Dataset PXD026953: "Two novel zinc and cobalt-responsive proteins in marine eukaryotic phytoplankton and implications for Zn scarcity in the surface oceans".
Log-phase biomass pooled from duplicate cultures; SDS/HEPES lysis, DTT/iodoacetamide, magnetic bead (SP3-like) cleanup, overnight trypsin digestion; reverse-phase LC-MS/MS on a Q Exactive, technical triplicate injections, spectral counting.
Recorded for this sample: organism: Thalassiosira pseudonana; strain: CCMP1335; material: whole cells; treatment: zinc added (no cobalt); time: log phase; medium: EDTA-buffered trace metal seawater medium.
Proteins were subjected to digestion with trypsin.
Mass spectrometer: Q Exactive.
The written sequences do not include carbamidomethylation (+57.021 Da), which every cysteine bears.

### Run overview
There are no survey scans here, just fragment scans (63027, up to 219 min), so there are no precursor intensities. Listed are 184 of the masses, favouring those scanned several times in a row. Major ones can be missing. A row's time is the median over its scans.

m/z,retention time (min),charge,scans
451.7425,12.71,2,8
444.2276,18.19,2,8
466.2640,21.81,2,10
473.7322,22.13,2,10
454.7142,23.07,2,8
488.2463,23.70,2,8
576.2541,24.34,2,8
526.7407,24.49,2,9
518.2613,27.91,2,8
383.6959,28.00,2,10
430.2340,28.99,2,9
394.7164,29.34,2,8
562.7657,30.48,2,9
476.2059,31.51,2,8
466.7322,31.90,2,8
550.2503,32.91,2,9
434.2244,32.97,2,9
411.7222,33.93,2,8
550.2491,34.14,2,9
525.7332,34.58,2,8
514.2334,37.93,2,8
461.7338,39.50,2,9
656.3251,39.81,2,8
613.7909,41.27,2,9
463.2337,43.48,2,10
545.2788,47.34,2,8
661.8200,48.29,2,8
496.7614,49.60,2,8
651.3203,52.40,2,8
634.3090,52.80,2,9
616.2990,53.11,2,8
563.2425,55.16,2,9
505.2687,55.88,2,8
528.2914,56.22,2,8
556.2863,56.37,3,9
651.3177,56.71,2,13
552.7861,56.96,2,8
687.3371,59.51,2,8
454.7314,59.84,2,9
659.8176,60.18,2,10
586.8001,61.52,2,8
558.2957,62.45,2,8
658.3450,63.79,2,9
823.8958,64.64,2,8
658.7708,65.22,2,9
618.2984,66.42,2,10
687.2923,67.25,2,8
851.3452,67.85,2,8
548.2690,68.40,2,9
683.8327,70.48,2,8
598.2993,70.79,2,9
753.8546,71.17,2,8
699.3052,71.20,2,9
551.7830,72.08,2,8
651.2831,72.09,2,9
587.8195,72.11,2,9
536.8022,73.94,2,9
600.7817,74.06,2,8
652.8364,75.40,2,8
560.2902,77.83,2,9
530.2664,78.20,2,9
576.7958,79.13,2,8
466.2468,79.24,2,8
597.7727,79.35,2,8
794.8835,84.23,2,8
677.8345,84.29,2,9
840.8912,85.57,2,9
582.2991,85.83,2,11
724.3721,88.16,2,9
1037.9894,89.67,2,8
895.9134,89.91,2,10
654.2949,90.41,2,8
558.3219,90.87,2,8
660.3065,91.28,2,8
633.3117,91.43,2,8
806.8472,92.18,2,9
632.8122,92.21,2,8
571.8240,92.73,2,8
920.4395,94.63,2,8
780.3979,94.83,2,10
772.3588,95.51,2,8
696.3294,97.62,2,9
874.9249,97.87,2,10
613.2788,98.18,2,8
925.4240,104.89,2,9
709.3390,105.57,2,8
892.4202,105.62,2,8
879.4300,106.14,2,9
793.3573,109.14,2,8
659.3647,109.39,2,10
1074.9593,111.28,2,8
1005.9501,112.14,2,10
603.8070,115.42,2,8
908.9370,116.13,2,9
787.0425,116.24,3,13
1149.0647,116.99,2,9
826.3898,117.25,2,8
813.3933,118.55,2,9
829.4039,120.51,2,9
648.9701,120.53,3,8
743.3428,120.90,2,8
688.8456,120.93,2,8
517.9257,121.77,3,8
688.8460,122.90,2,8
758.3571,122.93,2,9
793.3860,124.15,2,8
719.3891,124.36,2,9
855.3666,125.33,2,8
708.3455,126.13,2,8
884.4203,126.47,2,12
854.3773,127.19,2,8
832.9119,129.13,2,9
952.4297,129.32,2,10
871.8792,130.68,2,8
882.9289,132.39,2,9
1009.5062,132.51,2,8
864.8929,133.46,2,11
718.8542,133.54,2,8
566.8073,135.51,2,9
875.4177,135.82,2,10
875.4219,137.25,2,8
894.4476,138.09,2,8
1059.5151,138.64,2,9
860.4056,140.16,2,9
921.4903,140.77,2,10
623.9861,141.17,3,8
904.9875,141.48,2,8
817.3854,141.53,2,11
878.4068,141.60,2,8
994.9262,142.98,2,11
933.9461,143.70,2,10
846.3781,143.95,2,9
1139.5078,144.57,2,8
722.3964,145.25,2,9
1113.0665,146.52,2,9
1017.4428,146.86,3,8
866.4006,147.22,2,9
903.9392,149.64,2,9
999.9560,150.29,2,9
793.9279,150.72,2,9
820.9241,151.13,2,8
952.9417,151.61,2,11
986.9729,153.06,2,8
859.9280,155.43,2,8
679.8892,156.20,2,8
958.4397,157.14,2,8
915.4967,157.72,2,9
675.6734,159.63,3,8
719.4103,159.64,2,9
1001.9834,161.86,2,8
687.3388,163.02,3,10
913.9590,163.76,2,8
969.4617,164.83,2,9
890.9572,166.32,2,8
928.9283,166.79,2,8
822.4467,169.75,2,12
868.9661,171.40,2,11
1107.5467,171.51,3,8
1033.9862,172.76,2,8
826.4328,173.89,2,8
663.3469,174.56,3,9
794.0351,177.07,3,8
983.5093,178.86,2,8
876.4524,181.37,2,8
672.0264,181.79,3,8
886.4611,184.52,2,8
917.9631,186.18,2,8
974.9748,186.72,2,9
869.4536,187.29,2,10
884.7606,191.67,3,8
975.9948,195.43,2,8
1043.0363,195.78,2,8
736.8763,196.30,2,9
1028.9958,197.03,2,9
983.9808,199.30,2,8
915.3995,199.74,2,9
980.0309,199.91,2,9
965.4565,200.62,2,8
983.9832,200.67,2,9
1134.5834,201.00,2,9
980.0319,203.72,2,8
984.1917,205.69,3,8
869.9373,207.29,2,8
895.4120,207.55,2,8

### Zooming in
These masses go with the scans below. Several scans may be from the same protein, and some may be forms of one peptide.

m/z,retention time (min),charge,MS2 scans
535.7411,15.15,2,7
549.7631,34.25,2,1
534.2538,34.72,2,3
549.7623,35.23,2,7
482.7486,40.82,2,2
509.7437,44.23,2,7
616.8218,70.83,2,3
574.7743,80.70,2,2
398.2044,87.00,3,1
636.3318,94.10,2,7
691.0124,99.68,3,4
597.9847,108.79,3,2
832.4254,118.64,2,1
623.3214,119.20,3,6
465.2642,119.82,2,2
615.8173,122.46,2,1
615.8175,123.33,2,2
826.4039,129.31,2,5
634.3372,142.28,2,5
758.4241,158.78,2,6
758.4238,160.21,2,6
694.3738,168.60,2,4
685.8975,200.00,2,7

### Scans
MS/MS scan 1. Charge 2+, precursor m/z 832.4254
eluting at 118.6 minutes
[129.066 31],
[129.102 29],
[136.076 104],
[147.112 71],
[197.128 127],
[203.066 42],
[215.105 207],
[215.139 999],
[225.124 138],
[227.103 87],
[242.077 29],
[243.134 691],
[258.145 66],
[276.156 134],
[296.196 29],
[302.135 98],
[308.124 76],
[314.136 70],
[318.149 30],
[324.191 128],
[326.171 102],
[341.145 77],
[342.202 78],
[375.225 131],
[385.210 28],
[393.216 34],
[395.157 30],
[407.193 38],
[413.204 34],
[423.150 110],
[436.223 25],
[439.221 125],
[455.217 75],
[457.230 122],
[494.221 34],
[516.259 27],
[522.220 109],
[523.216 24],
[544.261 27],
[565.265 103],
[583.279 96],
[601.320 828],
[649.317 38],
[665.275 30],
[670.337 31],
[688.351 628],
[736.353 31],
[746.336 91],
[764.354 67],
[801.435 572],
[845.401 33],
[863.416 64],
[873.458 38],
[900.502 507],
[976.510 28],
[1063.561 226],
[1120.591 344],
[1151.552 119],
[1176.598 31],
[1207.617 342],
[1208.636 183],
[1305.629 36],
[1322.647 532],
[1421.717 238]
Fragment annotation: a2 at 215.139, y5 at 601.320, b2 at 243.134, y6 at 688.351, y7 at 801.435, y12 at 1322.647, y8 at 900.502, y10 at 1120.591, y11 at 1207.617, y13 at 1421.717, y9 at 1063.561, b2-H2O at 225.124, y2 at 276.156, y3 at 375.225, b3-H2O at 324.191, b4-H2O at 439.221, b4 at 457.230, internal DSGY at 423.150, imm(Y) at 136.076, internal PEV at 326.171, internal VDS at 302.135, b6-H2O at 583.279, b7-H2O at 746.336, internal PE at 227.103, b3 at 342.202, internal SGY at 308.124, internal PEVE at 455.217, y1 at 147.112, internal SPE at 314.136, b7 at 764.354, y2-H2O at 258.145, b8 at 863.416, internal DS at 203.066, internal SGYV at 407.193, y12-NH3 at 1305.629, internal SPEV at 413.204, b8-H2O at 845.401, a7 at 736.353, y6-H2O at 670.337, y1-H2O at 129.102, b5 at 544.261
Shortlist: {"EIVDSGYVLSPEVEK": 0.99}

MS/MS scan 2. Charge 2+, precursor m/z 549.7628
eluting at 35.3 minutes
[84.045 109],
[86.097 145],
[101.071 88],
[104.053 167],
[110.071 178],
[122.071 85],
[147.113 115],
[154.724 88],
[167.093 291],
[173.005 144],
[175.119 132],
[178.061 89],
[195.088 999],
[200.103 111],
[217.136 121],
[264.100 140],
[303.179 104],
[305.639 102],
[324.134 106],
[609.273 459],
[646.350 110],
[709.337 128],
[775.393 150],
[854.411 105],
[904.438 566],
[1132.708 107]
Fragment annotation: b2 at 195.088, y8 at 904.438, a2 at 167.093, imm(H) at 110.071, y7 at 775.393, imm(L/I) at 86.097, y1 at 175.119, y6 at 646.350, imm(E-H2O) at 84.045, b3 at 324.134, y3 at 303.179
Shortlist: {"GHEETIEAGR": 0.99}

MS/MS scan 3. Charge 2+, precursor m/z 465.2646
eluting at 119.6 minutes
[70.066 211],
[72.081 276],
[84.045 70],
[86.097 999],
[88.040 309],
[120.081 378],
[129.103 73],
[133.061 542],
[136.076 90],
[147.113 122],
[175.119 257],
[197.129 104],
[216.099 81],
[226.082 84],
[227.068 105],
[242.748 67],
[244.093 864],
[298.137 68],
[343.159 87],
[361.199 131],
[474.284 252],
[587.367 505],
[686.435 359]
Fragment annotation: imm(L/I) at 86.097, b2 at 244.093, y4 at 587.367, y5 at 686.435, a1 at 88.040, imm(V) at 72.081, y1 at 175.119, y3 at 474.284, y2 at 361.199, b2-NH3 at 227.068, b3 at 343.159, b2-H2O at 226.082, a2 at 216.099, imm(Q-NH3) at 84.045
Shortlist: {"DQVLIWR": 0.99}

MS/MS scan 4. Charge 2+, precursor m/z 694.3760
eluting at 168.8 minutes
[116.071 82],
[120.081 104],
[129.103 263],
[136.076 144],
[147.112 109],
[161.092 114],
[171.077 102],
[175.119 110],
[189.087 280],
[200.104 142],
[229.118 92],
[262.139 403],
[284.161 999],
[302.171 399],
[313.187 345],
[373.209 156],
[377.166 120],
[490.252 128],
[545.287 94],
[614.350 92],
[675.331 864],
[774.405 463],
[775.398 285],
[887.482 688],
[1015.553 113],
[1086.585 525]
Fragment annotation: b3-H2O at 284.161, y6 at 675.331, y8 at 887.482, y10 at 1086.585, y7 at 774.405, y2 at 262.139, b3 at 302.171, internal IAQ at 313.187, b2 at 189.087, y1-H2O at 129.103, b4 at 373.209, internal AQ at 200.104, y4 at 490.252, y3 at 377.166, a2 at 161.092, y9 at 1015.553, y1 at 147.112, b2-H2O at 171.077, internal LD at 229.118, b6 at 614.350
Shortlist: {"STIAQLVGQLDDK": 0.99}

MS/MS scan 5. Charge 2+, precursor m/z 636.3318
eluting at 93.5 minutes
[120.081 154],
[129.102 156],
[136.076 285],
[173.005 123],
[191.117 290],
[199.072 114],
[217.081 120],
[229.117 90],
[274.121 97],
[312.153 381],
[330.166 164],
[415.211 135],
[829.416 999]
Fragment annotation: y6 at 829.416, b3-H2O at 312.153, imm(Y) at 136.076, b3 at 330.166, y1-H2O at 129.102, imm(F) at 120.081, y6²⁺ at 415.211, internal DT at 217.081, internal DT-H2O at 199.072, b2 at 229.117
Shortlist: {"LDTLDRYFTK": 0.45, "something else": 0.55}

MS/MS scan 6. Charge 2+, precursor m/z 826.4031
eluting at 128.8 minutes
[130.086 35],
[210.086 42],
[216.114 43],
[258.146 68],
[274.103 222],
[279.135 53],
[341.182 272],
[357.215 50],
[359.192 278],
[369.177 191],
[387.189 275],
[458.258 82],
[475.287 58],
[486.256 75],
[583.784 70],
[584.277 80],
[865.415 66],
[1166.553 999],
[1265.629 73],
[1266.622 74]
Fragment annotation: y10 at 1166.553, a4 at 359.192, b4 at 387.189, b3 at 274.103, b4-H2O at 369.177, y4-NH3 at 458.258, b5 at 486.256, y11+i at 1266.622, y11 at 1265.629, y10²⁺ at 583.784, y2-NH3 at 258.146, y4 at 475.287, internal SGIV at 357.215, y1-NH3 at 130.086
Shortlist: {"ESGIVPDCAFTSLQK": 0.90}

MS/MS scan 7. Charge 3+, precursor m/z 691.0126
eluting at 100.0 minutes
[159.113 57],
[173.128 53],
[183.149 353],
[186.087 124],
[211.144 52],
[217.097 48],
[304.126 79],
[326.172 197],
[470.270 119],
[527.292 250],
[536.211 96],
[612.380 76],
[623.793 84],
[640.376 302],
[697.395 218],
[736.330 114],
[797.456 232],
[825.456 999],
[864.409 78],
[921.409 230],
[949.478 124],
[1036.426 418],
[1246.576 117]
Fragment annotation: b8 at 825.456, y10 at 1036.426, internal PI-CO at 183.149, b6 at 640.376, b5 at 527.292, a8 at 797.456, y9 at 921.409, b7 at 697.395, internal PID at 326.172, internal GQ at 186.087, b4 at 470.270, y12 at 1246.576, y6 at 736.330, y4 at 536.211, y12²⁺ at 623.793, a6 at 612.380, internal PI at 211.144
Shortlist: {"RVVDGIGQPIDGGASLDNCK": 0.90}

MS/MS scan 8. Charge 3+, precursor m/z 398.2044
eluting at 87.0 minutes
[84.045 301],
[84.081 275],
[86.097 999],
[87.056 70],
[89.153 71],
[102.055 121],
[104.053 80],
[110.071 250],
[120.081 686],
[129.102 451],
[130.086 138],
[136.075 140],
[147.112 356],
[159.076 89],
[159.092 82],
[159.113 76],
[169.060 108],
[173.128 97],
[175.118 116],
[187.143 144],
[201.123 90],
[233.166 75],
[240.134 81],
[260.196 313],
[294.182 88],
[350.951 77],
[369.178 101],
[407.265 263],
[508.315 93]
Fragment annotation: no assignments
Shortlist: no reliable match

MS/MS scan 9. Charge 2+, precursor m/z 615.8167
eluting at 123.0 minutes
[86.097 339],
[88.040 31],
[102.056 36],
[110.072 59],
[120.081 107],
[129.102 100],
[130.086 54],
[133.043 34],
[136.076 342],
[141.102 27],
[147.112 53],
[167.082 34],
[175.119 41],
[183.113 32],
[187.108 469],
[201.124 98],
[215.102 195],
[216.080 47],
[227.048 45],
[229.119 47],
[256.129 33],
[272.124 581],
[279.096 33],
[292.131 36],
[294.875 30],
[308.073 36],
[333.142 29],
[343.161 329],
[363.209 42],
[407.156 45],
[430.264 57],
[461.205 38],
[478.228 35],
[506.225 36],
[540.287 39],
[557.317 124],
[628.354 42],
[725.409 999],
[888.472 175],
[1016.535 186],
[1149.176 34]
Fragment annotation: y6 at 725.409, b3 at 272.124, a2 at 187.108, imm(Y) at 136.076, b4 at 343.161, b2 at 215.102, y9 at 1016.535, y7 at 888.472, y4 at 557.317, y5 at 628.354, y6²⁺ at 363.209, y1 at 175.119, y4-NH3 at 540.287, internal GAY at 292.131, b5 at 506.225, a5 at 478.228, a1 at 88.040
Shortlist: {"DVGAYPAPWVR": 0.99}

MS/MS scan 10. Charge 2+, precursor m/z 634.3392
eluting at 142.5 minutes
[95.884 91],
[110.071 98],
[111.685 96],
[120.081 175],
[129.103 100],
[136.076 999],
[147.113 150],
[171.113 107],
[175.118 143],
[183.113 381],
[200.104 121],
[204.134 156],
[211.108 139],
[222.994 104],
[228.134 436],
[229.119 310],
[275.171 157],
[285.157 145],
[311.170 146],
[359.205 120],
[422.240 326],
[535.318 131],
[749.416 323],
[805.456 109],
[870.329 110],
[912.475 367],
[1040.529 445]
Fragment annotation: imm(Y) at 136.076, y10 at 1040.529, b2 at 228.134, y8 at 912.475, y4 at 422.240, y7 at 749.416, imm(F) at 120.081, y3 at 275.171, y2 at 204.134, y1 at 147.113, b3 at 285.157, b2-NH3 at 211.108, y5 at 535.318, y1-H2O at 129.103
Shortlist: {"LNGAYDVLFAGK": 0.99}

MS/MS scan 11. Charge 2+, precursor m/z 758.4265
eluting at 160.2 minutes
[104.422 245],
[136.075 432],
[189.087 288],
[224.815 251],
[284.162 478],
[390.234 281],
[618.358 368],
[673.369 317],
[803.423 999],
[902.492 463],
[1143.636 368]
Relative to scan 4, the neutral mass is about 128.10 Da heavier. Shared peaks include that scan's b2. Moved by the same mass: scan 4's y2 to 390.234 (y3 here), y6 to 803.423 (y7 here), y7 to 902.492 (y8 here), y9 to 1143.636 (y10 here).
Fragment annotation: y7 at 803.423, b3-H2O at 284.162, y8 at 902.492, y10 at 1143.636, b2 at 189.087, y3 at 390.234
Shortlist: {"STIAQLVGQLDDKK": 0.90}

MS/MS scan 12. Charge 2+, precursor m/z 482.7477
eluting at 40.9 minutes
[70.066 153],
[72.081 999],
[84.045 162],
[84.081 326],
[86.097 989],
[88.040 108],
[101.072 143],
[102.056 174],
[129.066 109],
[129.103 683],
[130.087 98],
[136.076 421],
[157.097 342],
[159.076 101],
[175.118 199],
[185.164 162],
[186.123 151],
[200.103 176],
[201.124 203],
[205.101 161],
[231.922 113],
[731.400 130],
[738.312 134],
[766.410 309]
Fragment annotation: no assignments
Shortlist: no confident match

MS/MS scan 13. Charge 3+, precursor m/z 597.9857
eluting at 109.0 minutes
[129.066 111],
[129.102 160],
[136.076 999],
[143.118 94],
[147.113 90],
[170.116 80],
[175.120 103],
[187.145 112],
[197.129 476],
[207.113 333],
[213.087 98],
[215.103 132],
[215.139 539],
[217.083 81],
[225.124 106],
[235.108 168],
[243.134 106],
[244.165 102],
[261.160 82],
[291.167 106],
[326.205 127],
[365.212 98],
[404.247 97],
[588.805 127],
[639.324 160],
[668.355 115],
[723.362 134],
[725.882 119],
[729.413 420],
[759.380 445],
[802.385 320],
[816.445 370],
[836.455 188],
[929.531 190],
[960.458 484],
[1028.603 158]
Relative to scan 1, this peptide measures about 128.10 Da heavier. Recurring here: that scan's b2 and y1. Shifted by that mass: scan 1's y2 to 404.247 (y3 here), y5 to 729.413 (y6 here), y6 to 816.445 (y7 here), y7 to 929.531 (y8 here), y8 to 1028.603 (y9 here).
Fragment annotation: imm(Y) at 136.076, a2 at 215.139, y6 at 729.413, y7 at 816.445, y8 at 929.531, y1-H2O at 129.102, y9 at 1028.603, internal VD at 215.103, y13²⁺ at 725.882, y12²⁺ at 668.355, b2 at 243.134, b2-H2O at 225.124, y6²⁺ at 365.212, y3 at 404.247, y1 at 147.113
Shortlist: {"EIVDSGYVLSPEVEKK": 0.99}

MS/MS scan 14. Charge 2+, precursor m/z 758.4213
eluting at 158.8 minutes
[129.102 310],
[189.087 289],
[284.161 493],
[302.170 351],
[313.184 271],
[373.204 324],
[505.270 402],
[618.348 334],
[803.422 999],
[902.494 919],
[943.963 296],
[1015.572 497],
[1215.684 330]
The same precursor as scan 11. Recurring here: scan 11's b2, y7 and y8.
Fragment annotation: y7 at 803.422, y8 at 902.494, y9 at 1015.572, b3-H2O at 284.161, y4 at 505.270, b3 at 302.170, y5 at 618.348, b4 at 373.204, y1-H2O at 129.102, b2 at 189.087, internal IAQ at 313.184
Shortlist: {"STIAQLVGQLDDKK": 0.99}

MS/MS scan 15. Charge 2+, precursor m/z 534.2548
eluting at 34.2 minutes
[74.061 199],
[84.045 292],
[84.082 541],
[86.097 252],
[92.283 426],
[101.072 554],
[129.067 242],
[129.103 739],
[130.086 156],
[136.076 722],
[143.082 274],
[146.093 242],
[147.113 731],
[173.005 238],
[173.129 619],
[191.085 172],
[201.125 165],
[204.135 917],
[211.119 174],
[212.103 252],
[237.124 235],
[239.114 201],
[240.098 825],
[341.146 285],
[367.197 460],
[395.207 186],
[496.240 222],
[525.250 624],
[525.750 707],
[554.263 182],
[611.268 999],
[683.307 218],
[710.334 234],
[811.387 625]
Fragment annotation: y5 at 611.268, y2 at 204.135, b2-NH3 at 240.098, y1-H2O at 129.103, y1 at 147.113, imm(Y) at 136.076, p-NH3²⁺ at 525.750, y7 at 811.387, p-H2O²⁺ at 525.250, internal TV-CO at 173.129, a1 at 101.072, imm(K-NH3) at 84.082, y3 at 367.197, imm(E-H2O) at 84.045, b3-NH3 at 341.146, y6 at 710.334, y4 at 496.240, b6-H2O at 683.307, b2-H2O at 239.114, imm(T) at 74.061, b5-H2O at 554.263, internal TV at 201.125, y1-NH3 at 130.086
Shortlist: {"QQTVDEYGK": 0.99}

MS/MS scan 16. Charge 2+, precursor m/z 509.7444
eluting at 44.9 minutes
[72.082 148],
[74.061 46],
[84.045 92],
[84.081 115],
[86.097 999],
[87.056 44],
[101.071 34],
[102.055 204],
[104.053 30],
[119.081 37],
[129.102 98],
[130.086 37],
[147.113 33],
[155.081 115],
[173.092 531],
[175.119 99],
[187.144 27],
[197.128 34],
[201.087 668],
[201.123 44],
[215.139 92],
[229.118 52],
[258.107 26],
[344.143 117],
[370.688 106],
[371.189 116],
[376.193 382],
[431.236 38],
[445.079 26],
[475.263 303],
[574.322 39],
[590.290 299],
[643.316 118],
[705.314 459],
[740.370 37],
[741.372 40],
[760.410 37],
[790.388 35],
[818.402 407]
Fragment annotation: imm(L/I) at 86.097, b2 at 201.087, a2 at 173.092, y7 at 705.314, y8 at 818.402, y4 at 376.193, y5 at 475.263, y6 at 590.290, imm(E) at 102.055, imm(V) at 72.082, internal IDD at 344.143, y1 at 175.119, imm(E-H2O) at 84.045, internal ID at 229.118, internal ID-CO at 201.123
Shortlist: {"AEIDDVGSGR": 0.99}

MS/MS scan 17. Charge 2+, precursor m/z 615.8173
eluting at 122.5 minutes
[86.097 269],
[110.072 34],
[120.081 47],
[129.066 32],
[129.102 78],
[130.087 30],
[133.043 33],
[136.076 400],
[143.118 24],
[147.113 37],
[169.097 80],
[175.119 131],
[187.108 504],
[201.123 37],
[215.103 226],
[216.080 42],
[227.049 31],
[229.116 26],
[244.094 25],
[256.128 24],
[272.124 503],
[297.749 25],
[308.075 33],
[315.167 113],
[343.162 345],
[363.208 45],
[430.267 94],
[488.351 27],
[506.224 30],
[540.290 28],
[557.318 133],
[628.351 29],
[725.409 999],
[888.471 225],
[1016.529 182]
Same precursor as scan 9. The peaks in common include that scan's b5, y1, y4, y5, y6, y6²⁺, y7 and y9.
Fragment annotation: y6 at 725.409, a2 at 187.108, b3 at 272.124, imm(Y) at 136.076, b4 at 343.162, b2 at 215.103, y7 at 888.471, y9 at 1016.529, y4 at 557.318, y1 at 175.119, a4 at 315.167, internal PA at 169.097, y6²⁺ at 363.208, internal GA at 129.066, b5 at 506.224, y5 at 628.351, y4-NH3 at 540.290
Shortlist: {"DVGAYPAPWVR": 0.99}

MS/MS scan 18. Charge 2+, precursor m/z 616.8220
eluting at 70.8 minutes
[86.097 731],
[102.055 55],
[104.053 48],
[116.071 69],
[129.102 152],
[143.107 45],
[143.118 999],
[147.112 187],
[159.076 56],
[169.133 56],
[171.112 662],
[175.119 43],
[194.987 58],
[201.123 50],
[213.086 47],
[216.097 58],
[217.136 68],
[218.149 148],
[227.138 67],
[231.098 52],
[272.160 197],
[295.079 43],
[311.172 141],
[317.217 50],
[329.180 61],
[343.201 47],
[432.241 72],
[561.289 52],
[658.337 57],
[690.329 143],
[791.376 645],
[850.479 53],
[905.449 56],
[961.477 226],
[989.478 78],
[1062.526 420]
Fragment annotation: a2 at 143.118, imm(L/I) at 86.097, b2 at 171.112, y7 at 791.376, y10 at 1062.526, y9 at 961.477, b3 at 272.160, y1 at 147.112, y1-H2O at 129.102, y2 at 218.149, y6 at 690.329, b4-H2O at 311.172, y4 at 432.241, b4 at 329.180, internal TG at 159.076, imm(E) at 102.055, y5 at 561.289, internal TE at 231.098, y2-NH3 at 201.123, y3 at 317.217, internal TE-H2O at 213.086
Shortlist: {"AVTGITEEDVAK": 0.99}

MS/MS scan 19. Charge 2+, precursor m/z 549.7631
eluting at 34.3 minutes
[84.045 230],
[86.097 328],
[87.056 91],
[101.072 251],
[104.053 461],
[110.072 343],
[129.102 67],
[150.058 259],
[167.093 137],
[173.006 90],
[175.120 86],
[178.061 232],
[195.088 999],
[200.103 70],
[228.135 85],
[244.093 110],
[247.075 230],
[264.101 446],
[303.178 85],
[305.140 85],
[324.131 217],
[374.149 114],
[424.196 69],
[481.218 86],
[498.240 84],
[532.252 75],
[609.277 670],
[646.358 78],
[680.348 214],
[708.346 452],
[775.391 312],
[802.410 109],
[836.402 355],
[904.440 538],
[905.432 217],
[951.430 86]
Same precursor as scan 2. The peaks in common include that scan's b2, b3, y1, y3, y6, y7 and y8.
Fragment annotation: b2 at 195.088, y8 at 904.440, imm(H) at 110.072, imm(L/I) at 86.097, y7 at 775.391, imm(E-H2O) at 84.045, b3 at 324.131, a2 at 167.093, y1 at 175.120, y3 at 303.178, y6 at 646.358
Shortlist: {"GHEETIEAGR": 0.99}

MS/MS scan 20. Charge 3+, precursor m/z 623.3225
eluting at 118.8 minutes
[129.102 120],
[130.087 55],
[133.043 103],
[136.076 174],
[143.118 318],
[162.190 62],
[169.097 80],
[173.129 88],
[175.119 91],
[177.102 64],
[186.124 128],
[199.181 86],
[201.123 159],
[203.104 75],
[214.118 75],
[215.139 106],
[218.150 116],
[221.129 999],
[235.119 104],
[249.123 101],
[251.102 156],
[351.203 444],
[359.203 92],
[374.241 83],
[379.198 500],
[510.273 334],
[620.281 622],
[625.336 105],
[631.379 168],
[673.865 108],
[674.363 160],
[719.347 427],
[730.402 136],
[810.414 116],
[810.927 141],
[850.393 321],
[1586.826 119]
Fragment annotation: a2 at 221.129, y7 at 631.379, y16²⁺+i at 674.363, y2-NH3 at 201.123, y17²⁺ at 730.402, y1-H2O at 129.102, y2 at 218.150, y18²⁺ at 810.414, y16²⁺ at 673.865, y15²⁺ at 625.336, imm(C(cam)) at 133.043, b2 at 249.123, y4 at 374.241, internal GVG at 214.118, y1-NH3 at 130.087
Shortlist: {"TFCIPHGGGGPGVGSIGVAK": 0.90}

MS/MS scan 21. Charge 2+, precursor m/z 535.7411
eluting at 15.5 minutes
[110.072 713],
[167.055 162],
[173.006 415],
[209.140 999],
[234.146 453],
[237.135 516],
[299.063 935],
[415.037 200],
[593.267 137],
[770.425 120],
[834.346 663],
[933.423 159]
Fragment annotation: a2 at 209.140, imm(H) at 110.072, y8 at 834.346, b2 at 237.135, y2 at 234.146, y9 at 933.423, b6 at 593.267
Shortlist: {"HVGPSDEDSK": 0.90}

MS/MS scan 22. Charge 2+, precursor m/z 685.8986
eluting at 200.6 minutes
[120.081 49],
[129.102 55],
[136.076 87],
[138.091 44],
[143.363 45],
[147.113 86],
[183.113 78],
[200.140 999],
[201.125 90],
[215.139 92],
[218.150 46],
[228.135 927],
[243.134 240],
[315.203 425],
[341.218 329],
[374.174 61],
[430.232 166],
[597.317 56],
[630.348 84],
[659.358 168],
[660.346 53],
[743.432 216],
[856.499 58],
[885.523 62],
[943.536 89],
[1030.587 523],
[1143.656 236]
Fragment annotation: a2 at 200.140, b2 at 228.135, y10 at 1030.587, y3 at 315.203, b3 at 341.218, y11 at 1143.656, y7 at 743.432, y4 at 430.232, internal LT at 215.139, y2-NH3 at 201.125, y9 at 943.536, y1 at 147.113, y6 at 630.348, y8 at 856.499, y1-H2O at 129.102, y2 at 218.150
Shortlist: {"NLISSLLTVDPAK": 0.99}

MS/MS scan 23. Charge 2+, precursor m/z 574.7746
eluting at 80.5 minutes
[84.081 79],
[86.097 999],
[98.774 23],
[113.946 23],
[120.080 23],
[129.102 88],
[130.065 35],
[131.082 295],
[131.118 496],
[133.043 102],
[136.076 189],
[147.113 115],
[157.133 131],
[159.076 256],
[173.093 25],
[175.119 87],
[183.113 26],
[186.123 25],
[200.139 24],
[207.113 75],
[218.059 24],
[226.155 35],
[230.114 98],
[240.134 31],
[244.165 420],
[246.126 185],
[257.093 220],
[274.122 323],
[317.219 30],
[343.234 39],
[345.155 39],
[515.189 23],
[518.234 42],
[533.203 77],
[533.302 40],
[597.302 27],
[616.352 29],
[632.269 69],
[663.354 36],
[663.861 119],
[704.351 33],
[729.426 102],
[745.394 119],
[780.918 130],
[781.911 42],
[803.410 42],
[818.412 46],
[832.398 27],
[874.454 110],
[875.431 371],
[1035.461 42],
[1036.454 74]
Fragment annotation: imm(L/I) at 86.097, y2 at 244.165, y8 at 875.431, b2 at 274.122, a2 at 246.126, y1 at 147.113, imm(C(cam)) at 133.043, y1-H2O at 129.102, imm(K-NH3) at 84.081, b5 at 533.203, y7 at 818.412, y9²⁺ at 518.234, y9 at 1035.461, y3 at 343.234, y2-H2O at 226.155, y5 at 616.352, internal CG at 218.059, b5-H2O at 515.189
Shortlist: {"LCGSDLCVPK": 0.99}

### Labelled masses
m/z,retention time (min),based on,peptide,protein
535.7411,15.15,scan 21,HVGPSDEDSK,GDCP
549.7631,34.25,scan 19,GHEETIEAGR,PGAM2
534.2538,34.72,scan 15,QQTVDEYGK,PGAM2
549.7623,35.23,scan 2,GHEETIEAGR,PGAM2
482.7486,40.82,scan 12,no label,-
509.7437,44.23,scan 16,AEIDDVGSGR,GDCP
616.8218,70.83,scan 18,AVTGITEEDVAK,GDCP
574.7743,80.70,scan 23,LCGSDLCVPK,GDCP
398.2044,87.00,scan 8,no label,-
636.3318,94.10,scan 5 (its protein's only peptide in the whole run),LDTLDRYFTK (only a guess),"Orc1-like AAA ATPase domain-containing protein (B8BS60), if the peptide is right (rests on one peptide)"
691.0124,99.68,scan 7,RVVDGIGQPIDGGASLDNCK,atpA
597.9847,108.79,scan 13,EIVDSGYVLSPEVEKK,atpA
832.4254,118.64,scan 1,EIVDSGYVLSPEVEK,atpA
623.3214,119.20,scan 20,TFCIPHGGGGPGVGSIGVAK,GDCP
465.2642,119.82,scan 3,DQVLIWR,PGAM2
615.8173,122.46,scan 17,DVGAYPAPWVR,GDCP
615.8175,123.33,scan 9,DVGAYPAPWVR,GDCP
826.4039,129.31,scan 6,ESGIVPDCAFTSLQK,PGAM2
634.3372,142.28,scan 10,LNGAYDVLFAGK,GDCP
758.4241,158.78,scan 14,STIAQLVGQLDDKK,atpA
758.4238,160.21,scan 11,STIAQLVGQLDDKK,atpA
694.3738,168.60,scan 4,STIAQLVGQLDDK,atpA
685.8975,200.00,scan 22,NLISSLLTVDPAK,MLK1

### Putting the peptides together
- Scans 1, 4, 7, 11, 13 and 14: 5 peptides of ATP synthase subunit alpha (atpA, B8C6C6, Thalassiosira pseudonana). These scans cover residues 143-162, 242-255 and 513-528 of its 542 residues.
- Scans 2, 3, 6, 15 and 19: 4 peptides of Phosphoglycerate mutase (PGAM2, B8BZ70, Thalassiosira pseudonana). These scans cover residues 68-77, 81-95 and 135-150 of its 290 residues.
- Scans 9, 10, 16, 17, 18, 20, 21 and 23: 7 peptides of Glycine cleavage system P protein (GDCP, B8BX31, Thalassiosira pseudonana). These scans cover residues 9-18, 704-723, 742-751, 800-811, 828-839, 884-893 and 923-933 of its 973 residues.